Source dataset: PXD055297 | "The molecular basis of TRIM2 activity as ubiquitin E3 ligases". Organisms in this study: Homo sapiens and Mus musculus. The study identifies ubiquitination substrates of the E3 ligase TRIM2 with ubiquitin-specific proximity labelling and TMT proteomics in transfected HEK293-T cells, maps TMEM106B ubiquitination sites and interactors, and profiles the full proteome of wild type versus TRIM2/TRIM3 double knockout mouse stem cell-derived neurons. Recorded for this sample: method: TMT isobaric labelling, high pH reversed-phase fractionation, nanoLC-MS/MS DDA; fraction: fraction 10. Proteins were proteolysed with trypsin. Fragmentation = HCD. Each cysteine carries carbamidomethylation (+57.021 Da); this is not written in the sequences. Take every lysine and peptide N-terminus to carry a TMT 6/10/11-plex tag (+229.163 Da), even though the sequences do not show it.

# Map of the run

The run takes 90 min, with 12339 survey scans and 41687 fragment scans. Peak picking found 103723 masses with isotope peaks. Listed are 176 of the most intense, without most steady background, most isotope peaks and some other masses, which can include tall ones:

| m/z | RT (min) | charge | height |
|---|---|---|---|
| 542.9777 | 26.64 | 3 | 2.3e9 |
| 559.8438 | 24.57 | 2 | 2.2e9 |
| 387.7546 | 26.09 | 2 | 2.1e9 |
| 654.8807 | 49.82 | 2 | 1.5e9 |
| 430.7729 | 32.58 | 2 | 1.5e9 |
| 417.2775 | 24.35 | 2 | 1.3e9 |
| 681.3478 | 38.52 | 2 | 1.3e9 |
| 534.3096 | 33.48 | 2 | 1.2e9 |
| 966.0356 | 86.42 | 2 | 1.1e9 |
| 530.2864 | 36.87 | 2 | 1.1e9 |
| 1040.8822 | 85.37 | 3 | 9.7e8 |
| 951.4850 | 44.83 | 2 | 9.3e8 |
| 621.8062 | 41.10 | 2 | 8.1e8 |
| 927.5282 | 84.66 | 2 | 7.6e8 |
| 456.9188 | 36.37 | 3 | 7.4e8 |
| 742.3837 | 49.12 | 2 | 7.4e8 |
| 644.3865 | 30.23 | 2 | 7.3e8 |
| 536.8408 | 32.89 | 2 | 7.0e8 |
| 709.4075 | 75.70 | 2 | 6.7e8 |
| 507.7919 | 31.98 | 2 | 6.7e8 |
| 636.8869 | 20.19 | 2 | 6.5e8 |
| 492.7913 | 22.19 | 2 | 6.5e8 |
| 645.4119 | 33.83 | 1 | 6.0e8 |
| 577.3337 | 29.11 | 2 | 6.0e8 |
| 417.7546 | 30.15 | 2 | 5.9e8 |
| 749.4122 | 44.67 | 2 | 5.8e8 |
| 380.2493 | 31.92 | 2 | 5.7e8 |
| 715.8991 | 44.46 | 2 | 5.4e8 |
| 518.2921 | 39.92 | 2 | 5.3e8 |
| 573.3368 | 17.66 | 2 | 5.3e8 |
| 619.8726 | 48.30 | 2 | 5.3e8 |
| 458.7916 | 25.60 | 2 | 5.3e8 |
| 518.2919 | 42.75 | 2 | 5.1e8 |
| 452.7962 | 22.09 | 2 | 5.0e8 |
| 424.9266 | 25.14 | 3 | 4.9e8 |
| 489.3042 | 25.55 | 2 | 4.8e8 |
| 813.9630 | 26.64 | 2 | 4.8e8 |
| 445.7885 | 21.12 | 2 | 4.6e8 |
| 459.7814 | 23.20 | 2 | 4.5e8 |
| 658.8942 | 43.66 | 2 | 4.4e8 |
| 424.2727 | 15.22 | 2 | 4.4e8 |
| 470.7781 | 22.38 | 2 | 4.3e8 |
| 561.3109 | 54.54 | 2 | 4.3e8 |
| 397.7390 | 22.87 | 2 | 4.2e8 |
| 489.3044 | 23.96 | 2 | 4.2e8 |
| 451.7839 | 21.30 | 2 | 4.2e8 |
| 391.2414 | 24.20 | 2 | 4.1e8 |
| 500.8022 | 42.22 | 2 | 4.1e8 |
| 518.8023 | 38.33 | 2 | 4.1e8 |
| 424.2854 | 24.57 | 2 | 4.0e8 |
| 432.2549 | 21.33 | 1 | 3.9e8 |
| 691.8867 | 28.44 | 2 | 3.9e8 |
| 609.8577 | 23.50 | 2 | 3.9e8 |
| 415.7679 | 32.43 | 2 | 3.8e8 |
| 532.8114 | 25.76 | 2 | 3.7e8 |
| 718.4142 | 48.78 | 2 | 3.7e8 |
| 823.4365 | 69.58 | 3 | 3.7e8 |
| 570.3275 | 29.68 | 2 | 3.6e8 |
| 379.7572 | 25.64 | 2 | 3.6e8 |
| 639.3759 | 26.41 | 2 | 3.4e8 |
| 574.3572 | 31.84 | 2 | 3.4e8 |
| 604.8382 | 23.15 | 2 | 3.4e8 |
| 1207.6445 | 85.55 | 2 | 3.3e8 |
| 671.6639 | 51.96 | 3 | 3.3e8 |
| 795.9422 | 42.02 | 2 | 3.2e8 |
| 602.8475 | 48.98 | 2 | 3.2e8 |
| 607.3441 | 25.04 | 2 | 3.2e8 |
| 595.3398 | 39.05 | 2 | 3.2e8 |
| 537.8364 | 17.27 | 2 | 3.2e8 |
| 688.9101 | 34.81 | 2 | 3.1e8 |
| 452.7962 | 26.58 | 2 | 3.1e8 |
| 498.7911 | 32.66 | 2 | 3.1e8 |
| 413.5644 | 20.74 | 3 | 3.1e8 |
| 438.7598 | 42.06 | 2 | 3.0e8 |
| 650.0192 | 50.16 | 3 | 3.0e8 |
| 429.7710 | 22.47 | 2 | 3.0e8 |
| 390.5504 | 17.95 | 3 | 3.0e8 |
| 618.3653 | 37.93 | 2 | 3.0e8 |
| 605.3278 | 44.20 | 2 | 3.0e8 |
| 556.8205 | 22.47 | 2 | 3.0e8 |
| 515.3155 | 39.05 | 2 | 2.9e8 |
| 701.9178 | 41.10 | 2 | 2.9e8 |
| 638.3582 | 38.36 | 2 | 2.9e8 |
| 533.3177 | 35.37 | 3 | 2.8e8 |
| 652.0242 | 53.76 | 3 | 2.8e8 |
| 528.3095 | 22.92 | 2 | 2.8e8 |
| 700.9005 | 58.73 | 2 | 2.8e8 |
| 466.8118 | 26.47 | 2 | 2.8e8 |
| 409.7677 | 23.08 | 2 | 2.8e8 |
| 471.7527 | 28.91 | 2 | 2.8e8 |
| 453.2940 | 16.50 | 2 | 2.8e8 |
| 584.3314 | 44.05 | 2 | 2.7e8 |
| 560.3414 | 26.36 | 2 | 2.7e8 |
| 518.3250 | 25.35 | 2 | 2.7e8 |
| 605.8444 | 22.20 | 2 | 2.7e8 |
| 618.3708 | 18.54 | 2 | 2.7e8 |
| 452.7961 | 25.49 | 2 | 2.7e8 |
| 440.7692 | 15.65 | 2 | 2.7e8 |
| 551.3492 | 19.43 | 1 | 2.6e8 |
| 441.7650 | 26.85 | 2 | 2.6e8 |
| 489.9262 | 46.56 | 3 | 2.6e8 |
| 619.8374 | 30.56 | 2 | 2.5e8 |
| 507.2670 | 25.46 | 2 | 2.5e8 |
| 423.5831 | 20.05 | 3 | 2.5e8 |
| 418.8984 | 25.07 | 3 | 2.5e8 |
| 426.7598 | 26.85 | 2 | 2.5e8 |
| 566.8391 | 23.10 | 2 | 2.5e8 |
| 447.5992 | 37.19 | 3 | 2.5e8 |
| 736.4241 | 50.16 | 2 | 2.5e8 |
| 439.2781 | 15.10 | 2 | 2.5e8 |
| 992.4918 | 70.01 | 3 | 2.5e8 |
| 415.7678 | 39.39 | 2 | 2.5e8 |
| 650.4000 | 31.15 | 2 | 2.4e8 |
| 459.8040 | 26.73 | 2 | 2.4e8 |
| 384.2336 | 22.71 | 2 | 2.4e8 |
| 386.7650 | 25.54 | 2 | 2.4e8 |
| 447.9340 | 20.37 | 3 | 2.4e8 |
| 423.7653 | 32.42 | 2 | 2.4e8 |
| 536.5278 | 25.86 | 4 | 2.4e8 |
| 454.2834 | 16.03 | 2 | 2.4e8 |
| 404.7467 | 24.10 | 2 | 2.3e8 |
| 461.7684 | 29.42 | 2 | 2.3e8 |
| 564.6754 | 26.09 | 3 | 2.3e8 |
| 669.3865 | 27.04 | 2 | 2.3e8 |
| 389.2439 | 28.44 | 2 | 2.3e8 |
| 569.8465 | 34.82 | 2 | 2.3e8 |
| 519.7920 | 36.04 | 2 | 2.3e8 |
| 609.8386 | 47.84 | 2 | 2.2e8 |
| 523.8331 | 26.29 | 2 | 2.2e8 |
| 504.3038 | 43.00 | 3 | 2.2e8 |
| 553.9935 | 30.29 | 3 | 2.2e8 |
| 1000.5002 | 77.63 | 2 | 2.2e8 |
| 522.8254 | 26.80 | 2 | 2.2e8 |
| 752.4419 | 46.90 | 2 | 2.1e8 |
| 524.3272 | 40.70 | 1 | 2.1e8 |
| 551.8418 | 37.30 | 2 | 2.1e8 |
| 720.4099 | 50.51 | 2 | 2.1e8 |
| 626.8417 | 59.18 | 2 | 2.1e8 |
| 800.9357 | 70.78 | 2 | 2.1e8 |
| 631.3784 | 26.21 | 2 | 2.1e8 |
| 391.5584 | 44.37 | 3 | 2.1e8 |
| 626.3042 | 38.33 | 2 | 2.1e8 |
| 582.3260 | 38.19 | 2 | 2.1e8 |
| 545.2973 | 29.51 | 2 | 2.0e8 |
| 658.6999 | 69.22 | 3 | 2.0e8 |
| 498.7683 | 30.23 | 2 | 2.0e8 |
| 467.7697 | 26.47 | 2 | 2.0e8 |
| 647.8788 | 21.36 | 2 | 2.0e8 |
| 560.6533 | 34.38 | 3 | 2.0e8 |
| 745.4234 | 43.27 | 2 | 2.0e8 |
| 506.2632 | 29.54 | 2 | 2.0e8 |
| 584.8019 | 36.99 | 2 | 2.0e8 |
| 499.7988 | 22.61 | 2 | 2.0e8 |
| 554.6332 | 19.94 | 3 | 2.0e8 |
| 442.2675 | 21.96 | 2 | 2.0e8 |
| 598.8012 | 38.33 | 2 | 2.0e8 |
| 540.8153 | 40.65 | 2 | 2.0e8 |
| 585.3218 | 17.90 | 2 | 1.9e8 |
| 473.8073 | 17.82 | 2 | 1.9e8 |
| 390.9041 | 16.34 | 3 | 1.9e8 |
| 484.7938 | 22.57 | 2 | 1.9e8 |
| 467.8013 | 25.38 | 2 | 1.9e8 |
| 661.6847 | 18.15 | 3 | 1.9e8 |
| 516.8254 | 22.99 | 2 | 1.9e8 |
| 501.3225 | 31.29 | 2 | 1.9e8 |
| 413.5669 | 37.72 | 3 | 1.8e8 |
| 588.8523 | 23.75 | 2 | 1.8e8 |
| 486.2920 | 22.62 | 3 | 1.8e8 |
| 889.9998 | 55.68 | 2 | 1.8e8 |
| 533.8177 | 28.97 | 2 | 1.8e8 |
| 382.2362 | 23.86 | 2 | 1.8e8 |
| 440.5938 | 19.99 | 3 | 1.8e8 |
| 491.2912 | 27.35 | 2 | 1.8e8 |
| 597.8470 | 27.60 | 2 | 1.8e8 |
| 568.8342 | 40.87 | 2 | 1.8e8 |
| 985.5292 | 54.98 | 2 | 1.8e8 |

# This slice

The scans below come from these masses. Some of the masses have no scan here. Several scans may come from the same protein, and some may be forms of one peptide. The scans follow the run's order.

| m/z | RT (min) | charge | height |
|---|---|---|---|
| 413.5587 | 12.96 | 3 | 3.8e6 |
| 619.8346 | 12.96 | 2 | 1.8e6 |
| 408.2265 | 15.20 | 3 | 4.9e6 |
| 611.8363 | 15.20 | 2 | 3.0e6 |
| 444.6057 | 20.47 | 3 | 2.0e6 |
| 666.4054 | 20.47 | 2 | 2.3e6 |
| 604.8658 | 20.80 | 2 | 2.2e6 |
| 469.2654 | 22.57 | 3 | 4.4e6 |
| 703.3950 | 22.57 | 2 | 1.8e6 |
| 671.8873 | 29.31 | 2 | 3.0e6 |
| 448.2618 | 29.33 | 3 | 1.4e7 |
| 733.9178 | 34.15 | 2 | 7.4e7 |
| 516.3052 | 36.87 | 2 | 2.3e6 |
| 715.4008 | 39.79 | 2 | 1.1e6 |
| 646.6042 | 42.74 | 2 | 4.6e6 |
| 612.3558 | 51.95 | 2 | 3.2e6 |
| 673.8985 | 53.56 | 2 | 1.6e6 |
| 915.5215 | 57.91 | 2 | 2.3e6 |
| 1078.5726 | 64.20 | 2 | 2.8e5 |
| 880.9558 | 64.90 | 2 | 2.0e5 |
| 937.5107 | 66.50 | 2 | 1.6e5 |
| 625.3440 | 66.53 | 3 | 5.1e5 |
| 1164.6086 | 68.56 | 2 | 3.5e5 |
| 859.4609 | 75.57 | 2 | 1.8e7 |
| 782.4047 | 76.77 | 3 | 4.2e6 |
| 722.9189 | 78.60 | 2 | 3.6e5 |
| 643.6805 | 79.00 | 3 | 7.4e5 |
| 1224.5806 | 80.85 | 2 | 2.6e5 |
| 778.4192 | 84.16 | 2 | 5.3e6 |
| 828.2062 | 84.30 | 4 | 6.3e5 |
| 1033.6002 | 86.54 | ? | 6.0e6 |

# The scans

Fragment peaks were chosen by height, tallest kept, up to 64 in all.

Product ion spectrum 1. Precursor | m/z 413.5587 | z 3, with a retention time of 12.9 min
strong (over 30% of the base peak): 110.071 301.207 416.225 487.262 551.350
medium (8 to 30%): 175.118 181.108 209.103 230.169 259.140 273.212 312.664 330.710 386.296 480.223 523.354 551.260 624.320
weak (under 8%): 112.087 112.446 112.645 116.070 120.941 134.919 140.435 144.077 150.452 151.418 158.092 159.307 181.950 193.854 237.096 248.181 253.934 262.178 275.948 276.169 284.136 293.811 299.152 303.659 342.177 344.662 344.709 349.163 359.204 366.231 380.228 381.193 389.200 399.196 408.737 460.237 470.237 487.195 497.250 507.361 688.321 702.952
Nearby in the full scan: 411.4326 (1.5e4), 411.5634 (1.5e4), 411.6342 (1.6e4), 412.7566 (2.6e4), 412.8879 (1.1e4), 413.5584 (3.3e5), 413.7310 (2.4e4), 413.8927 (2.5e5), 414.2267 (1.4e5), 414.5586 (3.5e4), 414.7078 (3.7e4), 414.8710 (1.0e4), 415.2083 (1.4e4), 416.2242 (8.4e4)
Top hit: AIHHAGM[Oxidation]TR
Confidence in the match: 0.99
Fragment assignments:
m/z 110.071: immonium H
m/z 112.087: immonium R-NH3
m/z 158.092: y1-NH3
m/z 175.118: y1
m/z 181.108: int HA-CO
m/z 209.103: int HA
m/z 230.169: cleaved tag
m/z 259.140: y2-NH3
m/z 273.212: a1
m/z 276.169: y2
m/z 301.207: b1
m/z 312.664: y6-CH4SO++
m/z 344.662: y6++
m/z 344.709: b4++
m/z 359.204: y3-CH4SO
m/z 380.228: b5++
m/z 386.296: a2
m/z 408.737: b6++
m/z 416.225: y4-CH4SO
m/z 480.223: y4
m/z 487.262: y5-CH4SO
m/z 523.354: a3
m/z 551.260: y5
m/z 551.350: b3
m/z 624.320: y6-CH4SO
m/z 688.321: y6

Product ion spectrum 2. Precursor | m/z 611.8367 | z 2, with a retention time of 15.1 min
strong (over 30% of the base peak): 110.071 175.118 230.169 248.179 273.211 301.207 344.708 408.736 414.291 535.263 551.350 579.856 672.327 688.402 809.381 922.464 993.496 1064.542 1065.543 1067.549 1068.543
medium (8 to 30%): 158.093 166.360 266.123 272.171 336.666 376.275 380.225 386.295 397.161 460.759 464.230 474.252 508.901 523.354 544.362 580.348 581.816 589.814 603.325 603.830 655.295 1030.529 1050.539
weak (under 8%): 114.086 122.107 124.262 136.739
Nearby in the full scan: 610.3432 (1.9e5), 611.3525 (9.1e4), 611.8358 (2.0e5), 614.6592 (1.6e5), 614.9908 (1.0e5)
Against scan 1, the neutral mass is about 16.00 Da lighter. The peaks in common include that scan's b1, b3, b4++, b5++, b6++ and y1. Moved by the same mass, divided by the ion's charge: scan 1's y4 to 464.230, y5 to 535.263, y6 to 672.327, y6++ to 336.666.
Top hit: AIHHAGMTR
Confidence in the match: 0.99
Fragment assignments:
m/z 110.071: immonium H
m/z 158.093: y1-NH3
m/z 175.118: y1
m/z 230.169: cleaved tag
m/z 266.123: int HAG
m/z 273.211: a1
m/z 301.207: b1
m/z 336.666: y6++
m/z 344.708: b4++
m/z 380.225: b5++
m/z 386.295: a2
m/z 397.161: int HAGM
m/z 408.736: b6++
m/z 414.291: b2
m/z 464.230: y4
m/z 474.252: b7++
m/z 523.354: a3
m/z 535.263: y5
m/z 551.350: b3
m/z 603.325: prec-NH3++
m/z 603.830: prec-NH3++ iso1
m/z 655.295: y6-NH3
m/z 672.327: y6
m/z 688.402: b4
m/z 809.381: y7
m/z 922.464: y8

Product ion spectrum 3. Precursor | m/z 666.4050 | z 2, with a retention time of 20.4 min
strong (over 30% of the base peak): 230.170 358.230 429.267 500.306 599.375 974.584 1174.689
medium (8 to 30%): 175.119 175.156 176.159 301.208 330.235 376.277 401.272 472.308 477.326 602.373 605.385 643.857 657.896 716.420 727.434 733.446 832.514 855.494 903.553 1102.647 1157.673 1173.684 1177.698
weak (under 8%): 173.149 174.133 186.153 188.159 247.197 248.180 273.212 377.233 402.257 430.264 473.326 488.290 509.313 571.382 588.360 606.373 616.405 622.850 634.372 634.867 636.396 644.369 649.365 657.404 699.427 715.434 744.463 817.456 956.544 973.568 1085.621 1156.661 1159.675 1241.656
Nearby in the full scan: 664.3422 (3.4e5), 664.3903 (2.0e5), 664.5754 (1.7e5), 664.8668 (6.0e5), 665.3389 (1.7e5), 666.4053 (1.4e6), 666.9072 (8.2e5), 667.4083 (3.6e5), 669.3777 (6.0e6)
Top hit: QAAVQQTK
Confidence in the match: 0.99
Fragment assignments:
m/z 230.170: cleaved tag
m/z 330.235: a1
m/z 358.230: b1
m/z 376.277: y1
m/z 401.272: a2
m/z 429.267: b2
m/z 472.308: a3
m/z 477.326: y2
m/z 500.306: b3
m/z 571.382: a4
m/z 588.360: y3-NH3
m/z 599.375: b4
m/z 605.385: y3
m/z 657.404: prec-H2O++
m/z 657.896: prec-NH3++
m/z 715.434: y4-H2O
m/z 716.420: y4-NH3
m/z 727.434: b5
m/z 733.446: y4
m/z 832.514: y5
m/z 855.494: b6
m/z 903.553: y6
m/z 956.544: b7
m/z 974.584: y7

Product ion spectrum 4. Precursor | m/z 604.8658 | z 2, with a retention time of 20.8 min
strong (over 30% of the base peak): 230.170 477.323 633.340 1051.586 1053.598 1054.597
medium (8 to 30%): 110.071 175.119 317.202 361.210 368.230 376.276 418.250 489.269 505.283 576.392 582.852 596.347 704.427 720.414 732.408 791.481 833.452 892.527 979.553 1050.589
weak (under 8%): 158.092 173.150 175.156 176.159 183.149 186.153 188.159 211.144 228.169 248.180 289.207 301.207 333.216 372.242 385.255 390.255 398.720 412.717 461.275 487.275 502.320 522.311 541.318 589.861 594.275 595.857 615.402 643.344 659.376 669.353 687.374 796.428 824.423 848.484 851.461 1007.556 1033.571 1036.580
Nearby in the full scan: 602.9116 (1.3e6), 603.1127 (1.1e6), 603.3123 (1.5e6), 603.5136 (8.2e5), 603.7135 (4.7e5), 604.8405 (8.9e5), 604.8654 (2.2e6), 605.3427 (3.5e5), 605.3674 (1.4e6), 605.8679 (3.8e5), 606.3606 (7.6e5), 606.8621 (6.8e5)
Top hit: STSQVTK
Confidence in the match: 0.98
Fragment assignments:
m/z 230.170: cleaved tag
m/z 289.207: a1
m/z 317.202: b1
m/z 376.276: y1
m/z 390.255: a2
m/z 418.250: b2
m/z 477.323: y2
m/z 487.275: b3-H2O
m/z 505.283: b3
m/z 576.392: y3
m/z 595.857: prec-H2O++
m/z 596.347: prec-NH3++
m/z 633.340: b4
m/z 732.408: b5
m/z 791.481: y5
m/z 833.452: b6
m/z 892.527: y6

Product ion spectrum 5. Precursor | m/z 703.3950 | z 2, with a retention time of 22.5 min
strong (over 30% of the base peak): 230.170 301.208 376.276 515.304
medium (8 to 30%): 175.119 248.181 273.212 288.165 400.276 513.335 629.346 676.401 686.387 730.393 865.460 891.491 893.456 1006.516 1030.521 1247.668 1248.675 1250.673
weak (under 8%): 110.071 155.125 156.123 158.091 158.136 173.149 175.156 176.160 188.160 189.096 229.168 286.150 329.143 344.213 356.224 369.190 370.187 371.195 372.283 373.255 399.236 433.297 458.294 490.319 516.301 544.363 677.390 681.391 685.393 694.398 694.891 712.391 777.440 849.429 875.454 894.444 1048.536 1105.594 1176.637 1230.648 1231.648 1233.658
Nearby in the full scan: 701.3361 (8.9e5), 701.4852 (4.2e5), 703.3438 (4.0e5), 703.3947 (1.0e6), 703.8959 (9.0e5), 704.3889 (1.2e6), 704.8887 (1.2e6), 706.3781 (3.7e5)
Top hit: AVDNTYHK
Confidence in the match: 0.99
Fragment assignments:
m/z 110.071: immonium H
m/z 230.170: cleaved tag
m/z 273.212: a1
m/z 301.208: b1
m/z 372.283: a2
m/z 376.276: y1
m/z 400.276: b2
m/z 513.335: y2
m/z 515.304: b3
m/z 629.346: b4
m/z 676.401: y3
m/z 730.393: b5
m/z 777.440: y4
m/z 865.460: a6
m/z 875.454: b6-H2O
m/z 891.491: y5
m/z 893.456: b6
m/z 1006.516: y6
m/z 1030.521: b7
m/z 1105.594: y7

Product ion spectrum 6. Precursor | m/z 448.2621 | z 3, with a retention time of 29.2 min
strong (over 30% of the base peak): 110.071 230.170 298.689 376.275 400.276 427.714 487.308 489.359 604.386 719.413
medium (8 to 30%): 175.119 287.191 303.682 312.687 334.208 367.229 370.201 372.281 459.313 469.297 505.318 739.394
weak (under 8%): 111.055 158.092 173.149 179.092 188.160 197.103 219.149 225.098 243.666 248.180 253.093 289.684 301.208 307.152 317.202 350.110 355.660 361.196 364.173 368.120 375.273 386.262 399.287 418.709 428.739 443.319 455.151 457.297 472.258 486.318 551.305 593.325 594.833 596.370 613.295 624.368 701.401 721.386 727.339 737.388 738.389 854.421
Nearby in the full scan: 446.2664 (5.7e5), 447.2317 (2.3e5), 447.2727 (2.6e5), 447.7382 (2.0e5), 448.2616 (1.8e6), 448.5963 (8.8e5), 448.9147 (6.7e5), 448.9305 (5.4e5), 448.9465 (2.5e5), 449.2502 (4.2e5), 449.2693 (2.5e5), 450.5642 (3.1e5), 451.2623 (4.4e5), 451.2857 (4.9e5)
Top hit: GISHDDLK
Confidence in the match: 0.99
Fragment assignments:
m/z 110.071: immonium H
m/z 197.103: int SH-CO
m/z 225.098: int SH
m/z 230.170: cleaved tag
m/z 253.093: int HD
m/z 287.191: b1
m/z 303.682: b4-H2O++
m/z 312.687: b4++
m/z 361.196: b5-H2O++
m/z 368.120: int HDD
m/z 370.201: b5++
m/z 372.281: a2
m/z 376.275: y1
m/z 400.276: b2
m/z 418.709: b6-H2O++
m/z 427.714: b6++
m/z 428.739: y5++
m/z 455.151: int SHDD
m/z 459.313: a3
m/z 469.297: b3-H2O
m/z 472.258: y6++
m/z 487.308: b3
m/z 489.359: y2
m/z 596.370: a4
m/z 604.386: y3
m/z 624.368: b4
m/z 701.401: y4-H2O
m/z 719.413: y4
m/z 721.386: b5-H2O
m/z 739.394: b5
m/z 854.421: b6

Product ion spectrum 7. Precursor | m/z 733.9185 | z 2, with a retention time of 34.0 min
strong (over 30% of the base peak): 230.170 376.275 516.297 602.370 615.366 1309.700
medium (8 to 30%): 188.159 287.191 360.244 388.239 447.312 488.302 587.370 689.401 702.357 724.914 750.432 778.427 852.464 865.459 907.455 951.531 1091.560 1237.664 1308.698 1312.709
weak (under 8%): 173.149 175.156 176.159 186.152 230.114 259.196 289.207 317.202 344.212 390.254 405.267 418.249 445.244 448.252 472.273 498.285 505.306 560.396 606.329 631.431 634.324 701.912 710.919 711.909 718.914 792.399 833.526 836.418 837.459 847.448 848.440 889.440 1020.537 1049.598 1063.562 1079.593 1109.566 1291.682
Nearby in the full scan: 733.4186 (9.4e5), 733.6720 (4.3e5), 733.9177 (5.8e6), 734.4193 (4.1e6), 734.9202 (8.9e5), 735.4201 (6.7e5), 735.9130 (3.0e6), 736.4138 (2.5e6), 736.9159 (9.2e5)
Top hit: GTQVYSPEK
Confidence in the match: 0.99
Fragment assignments:
m/z 230.114: int TQ
m/z 230.170: cleaved tag
m/z 259.196: a1
m/z 287.191: b1
m/z 360.244: a2
m/z 376.275: y1
m/z 388.239: b2
m/z 488.302: a3
m/z 498.285: b3-H2O
m/z 516.297: b3
m/z 587.370: a4
m/z 602.370: y3
m/z 615.366: b4
m/z 689.401: y4
m/z 724.914: prec-H2O++
m/z 750.432: a5
m/z 778.427: b5
m/z 847.448: b6-H2O
m/z 848.440: b6-NH3
m/z 852.464: y5
m/z 865.459: b6
m/z 951.531: y6
m/z 1063.562: a8
m/z 1079.593: y7
m/z 1091.560: b8

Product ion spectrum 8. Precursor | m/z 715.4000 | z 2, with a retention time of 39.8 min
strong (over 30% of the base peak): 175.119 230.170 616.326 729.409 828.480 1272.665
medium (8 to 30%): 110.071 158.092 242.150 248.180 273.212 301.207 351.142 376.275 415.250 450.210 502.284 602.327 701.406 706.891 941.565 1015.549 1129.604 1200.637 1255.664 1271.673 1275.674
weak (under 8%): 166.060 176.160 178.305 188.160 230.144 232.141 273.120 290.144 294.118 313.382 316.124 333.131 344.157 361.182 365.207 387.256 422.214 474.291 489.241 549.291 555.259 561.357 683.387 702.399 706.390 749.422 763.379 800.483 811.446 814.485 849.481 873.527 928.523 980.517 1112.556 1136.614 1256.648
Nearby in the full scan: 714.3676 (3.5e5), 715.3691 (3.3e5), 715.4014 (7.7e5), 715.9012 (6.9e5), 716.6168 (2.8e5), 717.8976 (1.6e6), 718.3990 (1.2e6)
Top hit: ANSNLVLQADR
Confidence in the match: 0.99
Fragment assignments:
m/z 158.092: y1-NH3
m/z 175.119: y1
m/z 230.170: cleaved tag
m/z 242.150: int LQ
m/z 273.120: y2-NH3
m/z 273.212: a1
m/z 290.144: y2
m/z 301.207: b1
m/z 316.124: int NSN
m/z 344.157: y3-NH3
m/z 361.182: y3
m/z 387.256: a2
m/z 415.250: b2
m/z 474.291: a3
m/z 489.241: y4
m/z 502.284: b3
m/z 602.327: y5
m/z 616.326: b4
m/z 683.387: y6-H2O
m/z 706.390: prec-H2O++
m/z 706.891: prec-NH3++
m/z 729.409: b5
m/z 800.483: a6
m/z 811.446: b6-NH3
m/z 814.485: y7
m/z 828.480: b6
m/z 928.523: y8
m/z 941.565: b7
m/z 1015.549: y9
m/z 1112.556: y10-NH3
m/z 1129.604: y10

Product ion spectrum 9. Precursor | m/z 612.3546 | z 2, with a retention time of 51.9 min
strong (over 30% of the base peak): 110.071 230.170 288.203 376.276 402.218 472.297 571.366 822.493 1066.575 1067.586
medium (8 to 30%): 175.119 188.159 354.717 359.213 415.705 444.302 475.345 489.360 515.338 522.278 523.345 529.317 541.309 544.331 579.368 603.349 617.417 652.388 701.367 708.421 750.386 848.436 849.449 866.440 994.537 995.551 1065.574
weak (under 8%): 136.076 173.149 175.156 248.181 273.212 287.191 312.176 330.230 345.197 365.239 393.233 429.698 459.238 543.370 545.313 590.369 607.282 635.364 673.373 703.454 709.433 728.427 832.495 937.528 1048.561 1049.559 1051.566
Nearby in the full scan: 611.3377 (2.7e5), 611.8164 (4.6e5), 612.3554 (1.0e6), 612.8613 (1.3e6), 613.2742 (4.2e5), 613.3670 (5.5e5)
Top hit: GDGLEFK
Confidence in the match: 0.99
Fragment assignments:
m/z 230.170: cleaved tag
m/z 287.191: b1
m/z 376.276: y1
m/z 402.218: b2
m/z 459.238: b3
m/z 523.345: y2
m/z 603.349: prec-H2O++
m/z 635.364: y3-NH3
m/z 652.388: y3
m/z 673.373: a5
m/z 701.367: b5
m/z 822.493: y5
m/z 848.436: b6
m/z 937.528: y6

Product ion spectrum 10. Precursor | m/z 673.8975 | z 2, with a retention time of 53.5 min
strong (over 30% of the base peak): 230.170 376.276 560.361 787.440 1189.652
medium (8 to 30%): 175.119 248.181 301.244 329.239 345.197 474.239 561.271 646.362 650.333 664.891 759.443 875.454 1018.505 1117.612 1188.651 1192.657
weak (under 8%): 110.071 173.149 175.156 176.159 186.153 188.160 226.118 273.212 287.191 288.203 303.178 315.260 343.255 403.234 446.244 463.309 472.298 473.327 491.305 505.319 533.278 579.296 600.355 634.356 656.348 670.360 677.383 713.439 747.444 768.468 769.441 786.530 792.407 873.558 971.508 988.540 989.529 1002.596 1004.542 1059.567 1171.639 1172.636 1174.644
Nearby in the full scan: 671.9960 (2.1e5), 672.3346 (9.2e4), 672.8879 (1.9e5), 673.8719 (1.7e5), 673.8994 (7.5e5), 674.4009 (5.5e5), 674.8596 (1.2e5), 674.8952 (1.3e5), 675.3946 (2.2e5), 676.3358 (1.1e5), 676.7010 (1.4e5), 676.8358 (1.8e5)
Top hit: DESLLPSK
Confidence in the match: 0.95
Fragment assignments:
m/z 230.170: cleaved tag
m/z 345.197: b1
m/z 376.276: y1
m/z 446.244: a2
m/z 463.309: y2
m/z 474.239: b2
m/z 533.278: a3
m/z 560.361: y3
m/z 561.271: b3
m/z 656.348: b4-H2O
m/z 664.891: prec-H2O++
m/z 759.443: a5
m/z 786.530: y5
m/z 787.440: b5
m/z 873.558: y6
m/z 1002.596: y7

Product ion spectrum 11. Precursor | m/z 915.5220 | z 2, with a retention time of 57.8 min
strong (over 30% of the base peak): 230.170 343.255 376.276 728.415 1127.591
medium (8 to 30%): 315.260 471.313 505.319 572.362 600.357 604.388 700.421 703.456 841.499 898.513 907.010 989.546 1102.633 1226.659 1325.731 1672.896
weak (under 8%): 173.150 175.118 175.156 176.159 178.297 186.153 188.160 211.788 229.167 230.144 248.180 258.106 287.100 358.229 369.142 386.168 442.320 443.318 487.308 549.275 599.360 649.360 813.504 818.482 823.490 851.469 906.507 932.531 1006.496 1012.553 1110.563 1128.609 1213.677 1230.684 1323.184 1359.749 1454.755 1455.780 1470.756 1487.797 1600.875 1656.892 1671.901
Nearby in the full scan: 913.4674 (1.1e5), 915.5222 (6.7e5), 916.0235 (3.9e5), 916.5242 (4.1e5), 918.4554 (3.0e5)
Top hit: LQEQLGNDVVEK
Confidence in the match: 0.99
Fragment assignments:
m/z 230.170: cleaved tag
m/z 258.106: int QE
m/z 287.100: int GND
m/z 315.260: a1
m/z 343.255: b1
m/z 376.276: y1
m/z 386.168: int QEQ
m/z 443.318: a2
m/z 471.313: b2
m/z 487.308: y2-H2O
m/z 505.319: y2
m/z 572.362: a3
m/z 600.357: b3
m/z 604.388: y3
m/z 700.421: a4
m/z 703.456: y4
m/z 728.415: b4
m/z 813.504: a5
m/z 818.482: y5
m/z 823.490: b5-H2O
m/z 841.499: b5
m/z 898.513: b6
m/z 907.010: prec-NH3++
m/z 932.531: y6
m/z 989.546: y7
m/z 1102.633: y8
m/z 1110.563: b8-NH3
m/z 1127.591: b8
m/z 1226.659: b9
m/z 1230.684: y9
m/z 1325.731: b10
m/z 1470.756: y11-NH3
m/z 1487.797: y11

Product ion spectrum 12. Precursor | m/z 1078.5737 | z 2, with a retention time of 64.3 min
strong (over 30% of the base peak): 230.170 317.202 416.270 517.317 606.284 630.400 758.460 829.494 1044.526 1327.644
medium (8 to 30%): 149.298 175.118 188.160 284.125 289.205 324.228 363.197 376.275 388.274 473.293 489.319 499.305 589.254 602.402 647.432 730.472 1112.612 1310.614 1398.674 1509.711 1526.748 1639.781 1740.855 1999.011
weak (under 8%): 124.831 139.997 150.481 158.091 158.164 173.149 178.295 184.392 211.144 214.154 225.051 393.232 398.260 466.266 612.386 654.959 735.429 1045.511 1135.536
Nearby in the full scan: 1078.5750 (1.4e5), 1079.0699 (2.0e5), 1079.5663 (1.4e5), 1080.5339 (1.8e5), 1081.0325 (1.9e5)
Top hit: SVTIQAPGEPLLDNESTR
Confidence in the match: 0.99
Fragment assignments:
m/z 158.091: y1-NH3
m/z 175.118: y1
m/z 211.144: int PL
m/z 230.170: cleaved tag
m/z 284.125: int PGE
m/z 289.205: a1
m/z 317.202: b1
m/z 324.228: int PLL
m/z 363.197: y3
m/z 388.274: a2
m/z 398.260: b2-H2O
m/z 416.270: b2
m/z 489.319: a3
m/z 499.305: b3-H2O
m/z 517.317: b3
m/z 589.254: y5-NH3
m/z 602.402: a4
m/z 606.284: y5
m/z 612.386: b4-H2O
m/z 630.400: b4
m/z 758.460: b5
m/z 829.494: b6
m/z 1044.526: y9
m/z 1112.612: b9
m/z 1310.614: y12-NH3
m/z 1327.644: y12
m/z 1398.674: y13
m/z 1509.711: y14-NH3
m/z 1526.748: y14
m/z 1740.855: y16

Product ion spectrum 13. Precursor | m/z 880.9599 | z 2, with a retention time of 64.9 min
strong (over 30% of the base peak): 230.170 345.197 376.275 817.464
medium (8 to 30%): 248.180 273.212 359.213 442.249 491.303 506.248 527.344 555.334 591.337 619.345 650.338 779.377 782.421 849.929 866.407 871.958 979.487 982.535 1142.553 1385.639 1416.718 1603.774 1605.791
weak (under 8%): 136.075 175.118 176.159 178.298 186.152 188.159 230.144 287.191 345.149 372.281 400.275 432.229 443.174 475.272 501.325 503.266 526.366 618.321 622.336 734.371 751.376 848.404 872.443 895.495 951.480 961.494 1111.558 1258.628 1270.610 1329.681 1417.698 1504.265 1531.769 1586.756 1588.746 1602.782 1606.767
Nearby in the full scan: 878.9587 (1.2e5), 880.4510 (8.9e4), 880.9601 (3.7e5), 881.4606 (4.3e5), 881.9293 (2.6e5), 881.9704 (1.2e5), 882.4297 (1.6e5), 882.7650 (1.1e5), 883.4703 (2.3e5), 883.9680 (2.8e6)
Top hit: N[Deamidated]SAFESLYQDK
Confidence in the match: 0.99
Fragment assignments:
m/z 136.075: immonium Y
m/z 230.170: cleaved tag
m/z 345.197: b1
m/z 376.275: y1
m/z 432.229: b2
m/z 475.272: a3
m/z 491.303: y2
m/z 503.266: b3
m/z 622.336: a4
m/z 650.338: b4
m/z 751.376: a5
m/z 779.377: b5
m/z 782.421: y4
m/z 848.404: b6-H2O
m/z 866.407: b6
m/z 871.958: prec-H2O++
m/z 872.443: prec-NH3++
m/z 895.495: y5
m/z 961.494: b7-H2O
m/z 979.487: b7
m/z 982.535: y6
m/z 1142.553: b8
m/z 1270.610: b9
m/z 1329.681: y9
m/z 1385.639: b10
m/z 1416.718: y10

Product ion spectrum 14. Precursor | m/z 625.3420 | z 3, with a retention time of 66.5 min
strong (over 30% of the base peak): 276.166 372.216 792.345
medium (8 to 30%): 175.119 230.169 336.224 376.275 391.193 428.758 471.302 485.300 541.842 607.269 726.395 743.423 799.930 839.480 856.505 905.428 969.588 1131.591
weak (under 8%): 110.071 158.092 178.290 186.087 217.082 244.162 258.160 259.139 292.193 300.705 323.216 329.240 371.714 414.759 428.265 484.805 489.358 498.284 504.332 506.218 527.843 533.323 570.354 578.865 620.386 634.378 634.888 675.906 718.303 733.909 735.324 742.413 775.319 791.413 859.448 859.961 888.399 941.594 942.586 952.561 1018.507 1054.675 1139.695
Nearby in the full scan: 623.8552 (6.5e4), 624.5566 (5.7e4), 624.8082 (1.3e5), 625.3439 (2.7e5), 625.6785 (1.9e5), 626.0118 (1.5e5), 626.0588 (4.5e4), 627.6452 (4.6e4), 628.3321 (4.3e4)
Top hit: REIDLLLGQTDDTR
Confidence in the match: 0.99
Fragment assignments:
m/z 158.092: y1-NH3
m/z 175.119: y1
m/z 186.087: int GQ
m/z 217.082: int TD
m/z 230.169: cleaved tag
m/z 258.160: b2++
m/z 259.139: y2-NH3
m/z 276.166: y2
m/z 372.216: b4++
m/z 391.193: y3
m/z 428.758: b5++
m/z 485.300: b6++
m/z 498.284: b2-NH3
m/z 506.218: y4
m/z 533.323: b7-NH3++
m/z 541.842: b7++
m/z 570.354: b8++
m/z 607.269: y5
m/z 634.378: b9++
m/z 675.906: b10-H2O++
m/z 718.303: y6-NH3
m/z 726.395: b4-NH3
m/z 733.909: b11-NH3++
m/z 735.324: y6
m/z 742.413: b11++
m/z 743.423: b4
m/z 775.319: y7-NH3
m/z 791.413: b12-NH3++
m/z 792.345: y7
m/z 799.930: b12++
m/z 839.480: b5-NH3
m/z 856.505: b5
m/z 888.399: y8-NH3
m/z 905.428: y8
m/z 941.594: a6
m/z 952.561: b6-NH3
m/z 969.588: b6
m/z 1018.507: y9
m/z 1131.591: y10
m/z 1139.695: b8

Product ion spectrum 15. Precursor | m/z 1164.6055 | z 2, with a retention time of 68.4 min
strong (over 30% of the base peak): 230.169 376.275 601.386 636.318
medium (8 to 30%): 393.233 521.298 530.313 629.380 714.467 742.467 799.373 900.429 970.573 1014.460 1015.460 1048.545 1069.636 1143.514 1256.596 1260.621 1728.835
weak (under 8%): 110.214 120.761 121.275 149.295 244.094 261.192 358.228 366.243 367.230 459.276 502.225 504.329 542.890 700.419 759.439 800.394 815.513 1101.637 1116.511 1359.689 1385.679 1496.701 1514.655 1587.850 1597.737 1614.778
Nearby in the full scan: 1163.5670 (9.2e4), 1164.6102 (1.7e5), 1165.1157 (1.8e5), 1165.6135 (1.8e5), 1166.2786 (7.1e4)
Top hit: YQDYTNELQETLPQK
Confidence in the match: 0.99
Fragment assignments:
m/z 230.169: cleaved tag
m/z 244.094: int QD
m/z 376.275: y1
m/z 393.233: b1
m/z 504.329: y2
m/z 521.298: b2
m/z 601.386: y3
m/z 636.318: b3
m/z 714.467: y4
m/z 799.373: b4
m/z 815.513: y5
m/z 900.429: b5
m/z 1014.460: b6
m/z 1015.460: b6 iso1
m/z 1143.514: b7
m/z 1256.596: b8
m/z 1597.737: b11-NH3

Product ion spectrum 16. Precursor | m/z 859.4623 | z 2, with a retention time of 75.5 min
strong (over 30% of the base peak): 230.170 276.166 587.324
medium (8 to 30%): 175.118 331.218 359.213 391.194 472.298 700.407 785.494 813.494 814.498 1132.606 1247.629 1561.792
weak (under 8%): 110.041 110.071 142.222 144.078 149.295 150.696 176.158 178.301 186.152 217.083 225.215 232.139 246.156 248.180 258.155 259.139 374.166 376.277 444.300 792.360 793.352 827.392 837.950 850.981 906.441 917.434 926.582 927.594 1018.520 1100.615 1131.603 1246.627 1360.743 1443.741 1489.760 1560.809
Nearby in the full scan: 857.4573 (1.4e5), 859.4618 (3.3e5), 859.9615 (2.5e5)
Against scan 14, the neutral mass is about 156.09 Da lighter. Shared peaks include that scan's y1, y2, y3, y9 and y10. Moved by the same mass: that scan's b4 to 587.324 (b3 here), b5 to 700.407 (b4 here), b6 to 813.494 (b5 here).
Top hit: EIDLLLGQTDDTR
Confidence in the match: 0.99
Fragment assignments:
m/z 175.118: y1
m/z 217.083: int TD
m/z 230.170: cleaved tag
m/z 258.155: y2-H2O
m/z 259.139: y2-NH3
m/z 276.166: y2
m/z 331.218: a1
m/z 359.213: b1
m/z 374.166: y3-NH3
m/z 391.194: y3
m/z 444.300: a2
m/z 472.298: b2
m/z 587.324: b3
m/z 700.407: b4
m/z 785.494: a5
m/z 813.494: b5
m/z 926.582: b6
m/z 1018.520: y9
m/z 1131.603: y10
m/z 1246.627: y11

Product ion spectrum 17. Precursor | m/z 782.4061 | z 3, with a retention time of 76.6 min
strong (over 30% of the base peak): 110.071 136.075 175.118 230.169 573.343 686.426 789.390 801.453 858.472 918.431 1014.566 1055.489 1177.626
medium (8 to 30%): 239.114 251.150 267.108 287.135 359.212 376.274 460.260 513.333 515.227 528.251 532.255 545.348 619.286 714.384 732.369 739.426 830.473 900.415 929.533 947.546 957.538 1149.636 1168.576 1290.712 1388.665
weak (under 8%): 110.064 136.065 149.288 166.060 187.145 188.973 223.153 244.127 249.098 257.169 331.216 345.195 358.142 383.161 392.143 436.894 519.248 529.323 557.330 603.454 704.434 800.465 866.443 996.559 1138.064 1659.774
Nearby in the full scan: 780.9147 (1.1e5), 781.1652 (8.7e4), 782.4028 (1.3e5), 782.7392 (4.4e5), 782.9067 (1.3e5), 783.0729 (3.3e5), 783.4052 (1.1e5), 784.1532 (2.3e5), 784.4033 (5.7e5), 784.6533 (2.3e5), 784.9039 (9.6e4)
Top hit: ETLLN[Deamidated]GVGYLHEGLSPMER
Confidence in the match: 0.99
Fragment assignments:
m/z 110.071: immonium H
m/z 136.075: immonium Y
m/z 175.118: y1
m/z 223.153: int LH-CO
m/z 230.169: cleaved tag
m/z 239.114: int HE-CO
m/z 249.098: int HE-H2O
m/z 251.150: int LH
m/z 267.108: int HE
m/z 287.135: y2-NH3
m/z 331.216: a1
m/z 358.142: int PME
m/z 359.212: b1
m/z 460.260: b2
m/z 515.227: y4-NH3
m/z 519.248: y9-H2O++
m/z 528.251: y9++
m/z 532.255: y4
m/z 545.348: a3
m/z 573.343: b3
m/z 619.286: y5
m/z 686.426: b4
m/z 714.384: b11++
m/z 732.369: y6
m/z 789.390: y7
m/z 801.453: b5
m/z 858.472: b6
m/z 900.415: y8-H2O
m/z 918.431: y8
m/z 957.538: b7
m/z 996.559: b8-H2O
m/z 1014.566: b8
m/z 1055.489: y9
m/z 1149.636: a9
m/z 1168.576: y10
m/z 1177.626: b9
m/z 1290.712: b10
m/z 1388.665: y12
m/z 1659.774: y15

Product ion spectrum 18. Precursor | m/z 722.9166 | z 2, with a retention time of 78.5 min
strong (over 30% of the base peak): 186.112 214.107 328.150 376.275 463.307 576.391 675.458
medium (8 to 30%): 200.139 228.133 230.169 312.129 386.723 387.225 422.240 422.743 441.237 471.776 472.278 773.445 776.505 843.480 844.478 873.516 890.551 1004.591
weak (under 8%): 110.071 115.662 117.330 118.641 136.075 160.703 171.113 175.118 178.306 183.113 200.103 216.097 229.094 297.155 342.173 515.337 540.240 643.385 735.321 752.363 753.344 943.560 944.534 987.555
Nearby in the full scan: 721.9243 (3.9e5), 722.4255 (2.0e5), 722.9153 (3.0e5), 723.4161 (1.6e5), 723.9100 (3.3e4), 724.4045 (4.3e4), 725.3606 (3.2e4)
Top hit: unidentified

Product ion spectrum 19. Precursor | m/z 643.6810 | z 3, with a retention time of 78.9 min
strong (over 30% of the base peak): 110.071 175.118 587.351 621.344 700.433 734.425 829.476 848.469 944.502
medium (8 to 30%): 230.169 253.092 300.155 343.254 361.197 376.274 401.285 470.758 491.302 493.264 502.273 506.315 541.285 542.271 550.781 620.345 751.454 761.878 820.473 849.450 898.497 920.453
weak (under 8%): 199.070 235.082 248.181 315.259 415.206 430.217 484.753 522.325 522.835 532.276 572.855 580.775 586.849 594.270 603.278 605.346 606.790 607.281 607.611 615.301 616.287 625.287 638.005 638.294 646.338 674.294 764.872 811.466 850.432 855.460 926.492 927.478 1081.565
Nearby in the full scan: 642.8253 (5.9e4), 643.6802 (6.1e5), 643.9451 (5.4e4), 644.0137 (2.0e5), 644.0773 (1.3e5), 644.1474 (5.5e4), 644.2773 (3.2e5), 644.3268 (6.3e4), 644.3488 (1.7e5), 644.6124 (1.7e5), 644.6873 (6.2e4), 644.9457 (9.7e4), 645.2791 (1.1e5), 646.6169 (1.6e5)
Top hit: LYDLNHN[Deamidated]EIGELIR
Confidence in the match: 0.99
Fragment assignments:
m/z 110.071: immonium H
m/z 175.118: y1
m/z 230.169: cleaved tag
m/z 253.092: int HN[Deamidated]
m/z 300.155: int EIG
m/z 315.259: a1
m/z 343.254: b1
m/z 401.285: y3
m/z 484.753: b6-NH3++
m/z 493.264: b6++
m/z 506.315: b2
m/z 532.276: y9-H2O++
m/z 541.285: y9++
m/z 542.271: b7-NH3++
m/z 550.781: b7++
m/z 587.351: y5
m/z 606.790: b8-NH3++
m/z 615.301: b8++
m/z 621.344: b3
m/z 638.005: prec-NH3+++
m/z 646.338: y11-NH3++
m/z 700.433: y6
m/z 734.425: b4
m/z 764.872: b11++
m/z 811.466: y7-H2O
m/z 820.473: a5
m/z 829.476: y7
m/z 848.469: b5
m/z 926.492: y8-H2O
m/z 927.478: y8-NH3
m/z 944.502: y8
m/z 1081.565: y9

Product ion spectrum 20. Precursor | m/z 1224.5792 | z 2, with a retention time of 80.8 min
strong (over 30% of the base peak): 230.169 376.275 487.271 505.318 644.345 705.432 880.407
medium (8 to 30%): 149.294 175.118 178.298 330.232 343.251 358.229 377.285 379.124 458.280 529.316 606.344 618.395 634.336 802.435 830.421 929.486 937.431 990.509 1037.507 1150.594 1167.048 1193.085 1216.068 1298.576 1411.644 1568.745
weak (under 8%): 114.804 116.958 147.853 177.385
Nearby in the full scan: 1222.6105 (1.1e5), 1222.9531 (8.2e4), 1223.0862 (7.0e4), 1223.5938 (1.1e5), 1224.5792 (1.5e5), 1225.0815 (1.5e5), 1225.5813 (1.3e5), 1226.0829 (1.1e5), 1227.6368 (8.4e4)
Top hit: QEFMDGMTELGCDSIEK
Confidence in the match: 0.99
Fragment assignments:
m/z 230.169: cleaved tag
m/z 330.232: a1
m/z 358.229: b1
m/z 376.275: y1
m/z 487.271: b2
m/z 505.318: y2
m/z 606.344: a3
m/z 618.395: y3
m/z 634.336: b3
m/z 705.432: y4
m/z 880.407: b5
m/z 937.431: b6
m/z 1037.507: y7
m/z 1150.594: y8
m/z 1216.068: prec-NH3++
m/z 1411.644: b10
m/z 1568.745: y12

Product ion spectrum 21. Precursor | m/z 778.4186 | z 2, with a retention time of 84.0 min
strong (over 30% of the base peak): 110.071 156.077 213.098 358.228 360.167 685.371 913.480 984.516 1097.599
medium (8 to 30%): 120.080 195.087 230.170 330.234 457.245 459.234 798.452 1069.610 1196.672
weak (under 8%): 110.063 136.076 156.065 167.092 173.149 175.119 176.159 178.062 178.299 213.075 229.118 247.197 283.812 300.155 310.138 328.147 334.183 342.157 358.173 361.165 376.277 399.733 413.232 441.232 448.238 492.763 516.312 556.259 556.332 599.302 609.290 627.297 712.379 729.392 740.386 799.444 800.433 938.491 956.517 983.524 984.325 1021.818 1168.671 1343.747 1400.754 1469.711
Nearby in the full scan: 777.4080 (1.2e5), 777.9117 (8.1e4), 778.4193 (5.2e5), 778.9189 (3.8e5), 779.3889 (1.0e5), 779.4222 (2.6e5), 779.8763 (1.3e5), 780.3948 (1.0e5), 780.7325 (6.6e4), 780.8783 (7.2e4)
Top hit: QPTELDALVFGH
Confidence in the match: 0.99
Fragment assignments:
m/z 110.071: immonium H
m/z 120.080: immonium F
m/z 156.077: y1
m/z 195.087: y2-H2O
m/z 213.098: y2
m/z 229.118: int LD
m/z 230.170: cleaved tag
m/z 300.155: int LDA
m/z 310.138: int PTE-H2O
m/z 328.147: int PTE
m/z 330.234: a1
m/z 342.157: y3-H2O
m/z 358.228: b1
m/z 360.167: y3
m/z 441.232: int PTEL
m/z 459.234: y4
m/z 556.259: int PTELD
m/z 556.332: b3
m/z 627.297: int PTELDA
m/z 685.371: b4
m/z 798.452: b5
m/z 913.480: b6
m/z 984.516: b7
m/z 1069.610: a8
m/z 1097.599: b8
m/z 1168.671: a9
m/z 1196.672: b9
m/z 1343.747: b10
m/z 1400.754: b11

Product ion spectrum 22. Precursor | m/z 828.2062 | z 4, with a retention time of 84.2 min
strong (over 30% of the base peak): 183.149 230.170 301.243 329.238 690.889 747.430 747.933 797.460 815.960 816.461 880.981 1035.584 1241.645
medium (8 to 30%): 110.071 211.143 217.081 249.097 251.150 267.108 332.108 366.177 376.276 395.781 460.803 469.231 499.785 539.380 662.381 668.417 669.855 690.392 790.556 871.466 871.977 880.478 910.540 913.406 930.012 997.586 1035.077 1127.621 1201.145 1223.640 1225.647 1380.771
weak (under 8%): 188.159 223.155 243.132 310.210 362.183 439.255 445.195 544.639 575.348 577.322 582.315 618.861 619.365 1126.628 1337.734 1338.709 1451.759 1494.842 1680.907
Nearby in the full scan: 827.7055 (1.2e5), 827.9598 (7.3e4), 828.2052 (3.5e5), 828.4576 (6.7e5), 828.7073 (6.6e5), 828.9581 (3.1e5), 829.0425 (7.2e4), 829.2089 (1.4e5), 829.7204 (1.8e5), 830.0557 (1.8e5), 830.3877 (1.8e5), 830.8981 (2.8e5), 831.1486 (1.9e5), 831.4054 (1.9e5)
Top hit: VPLEELSEDPIVEHLGSSTEEGKK
Confidence in the match: 0.99
Fragment assignments:
m/z 110.071: immonium H
m/z 183.149: int PL-CO
m/z 211.143: int PL
m/z 217.081: int SE
m/z 223.155: int HL-CO
m/z 230.170: cleaved tag
m/z 243.132: int LE
m/z 249.097: int EH-H2O
m/z 251.150: int HL
m/z 267.108: int EH
m/z 301.243: a1
m/z 310.210: int PIV
m/z 329.238: b1
m/z 332.108: int SED
m/z 366.177: int VEH
m/z 376.276: y1
m/z 395.781: y3++
m/z 439.255: int PIVE
m/z 445.195: int LSED
m/z 469.231: int PLEE
m/z 539.380: b3
m/z 575.348: y6++
m/z 582.315: int PLEEL
m/z 618.861: y7++
m/z 619.365: y7++ iso1
m/z 662.381: y8++
m/z 668.417: b4
m/z 690.392: y15+++
m/z 690.889: y9++
m/z 747.430: y10++
m/z 747.933: y10++ iso1
m/z 790.556: y3
m/z 797.460: b5
m/z 815.960: y11++
m/z 816.461: y11++ iso1
m/z 871.466: y12-H2O++
m/z 871.977: y12-NH3++
m/z 880.478: y12++
m/z 880.981: y12++ iso1
m/z 910.540: b6
m/z 930.012: y13++
m/z 997.586: b7
m/z 1035.077: y15++
m/z 1035.584: y15++ iso1
m/z 1126.628: b8
m/z 1223.640: b9-H2O
m/z 1241.645: b9
m/z 1338.709: b10
m/z 1380.771: y9

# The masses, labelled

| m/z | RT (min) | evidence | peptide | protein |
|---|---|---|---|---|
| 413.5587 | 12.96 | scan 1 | AIHHAGM[Oxidation]TR | Snrnp200 |
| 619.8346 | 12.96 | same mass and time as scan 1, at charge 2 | AIHHAGM[Oxidation]TR | Snrnp200 |
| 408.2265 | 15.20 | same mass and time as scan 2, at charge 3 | AIHHAGMTR | Snrnp200 |
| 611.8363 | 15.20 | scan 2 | AIHHAGMTR | Snrnp200 |
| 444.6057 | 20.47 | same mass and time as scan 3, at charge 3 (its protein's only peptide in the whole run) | QAAVQQTK | Nfkb1 (rests on one peptide) |
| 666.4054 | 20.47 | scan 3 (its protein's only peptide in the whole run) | QAAVQQTK | Nfkb1 (rests on one peptide) |
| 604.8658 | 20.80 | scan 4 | STSQVTK | Tpx2 |
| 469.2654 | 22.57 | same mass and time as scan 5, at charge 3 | AVDNTYHK | Tpx2 |
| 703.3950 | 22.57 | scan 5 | AVDNTYHK | Tpx2 |
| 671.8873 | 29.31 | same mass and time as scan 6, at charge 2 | GISHDDLK | Snrnp200 |
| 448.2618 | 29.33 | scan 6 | GISHDDLK | Snrnp200 |
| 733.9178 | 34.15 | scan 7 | GTQVYSPEK | Snrnp200 |
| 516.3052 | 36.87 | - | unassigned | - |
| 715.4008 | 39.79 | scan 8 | ANSNLVLQADR | Snrnp200 |
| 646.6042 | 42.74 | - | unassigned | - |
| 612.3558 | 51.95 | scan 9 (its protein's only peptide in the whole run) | GDGLEFK | Chek1 (rests on one peptide) |
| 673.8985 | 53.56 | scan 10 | DESLLPSK | Tpx2 |
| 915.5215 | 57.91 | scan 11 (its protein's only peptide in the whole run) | LQEQLGNDVVEK | Pmm2 (rests on one peptide) |
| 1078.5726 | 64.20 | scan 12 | SVTIQAPGEPLLDNESTR | Vangl2 |
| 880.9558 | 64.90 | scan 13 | N[Deamidated]SAFESLYQDK | Snrnp200 |
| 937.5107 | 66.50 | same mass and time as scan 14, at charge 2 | REIDLLLGQTDDTR | Snrnp200 |
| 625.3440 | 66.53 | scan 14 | REIDLLLGQTDDTR | Snrnp200 |
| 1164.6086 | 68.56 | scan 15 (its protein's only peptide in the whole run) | YQDYTNELQETLPQK | Tbk1 (rests on one peptide) |
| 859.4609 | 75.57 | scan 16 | EIDLLLGQTDDTR | Snrnp200 |
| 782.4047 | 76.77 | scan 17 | ETLLN[Deamidated]GVGYLHEGLSPMER | Snrnp200 |
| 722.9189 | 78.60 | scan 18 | unassigned | - |
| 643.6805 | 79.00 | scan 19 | LYDLNHN[Deamidated]EIGELIR | Snrnp200 |
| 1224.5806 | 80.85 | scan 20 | QEFMDGMTELGCDSIEK | Dcun1d1 |
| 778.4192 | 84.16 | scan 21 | QPTELDALVFGH | Mtx2 |
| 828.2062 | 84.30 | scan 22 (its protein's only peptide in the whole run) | VPLEELSEDPIVEHLGSSTEEGKK | Mettl1 (rests on one peptide) |
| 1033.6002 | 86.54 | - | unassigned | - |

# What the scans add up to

- Scans 1, 2, 6, 7, 8, 13, 14, 16, 17 and 19: 9 peptides of U5 small nuclear ribonucleoprotein 200 kDa helicase (Snrnp200, Q6P4T2). These scans cover residues 15-25, 155-168, 783-791, 830-838, 937-944, 1153-1166, 1314-1324 and 1611-1629 of its 2136 residues.
- Scans 4, 5 and 10: 3 peptides of Targeting protein for Xklp2 (Tpx2, A2APB8). These scans cover residues 76-83, 252-258 and 351-358 of its 745 residues.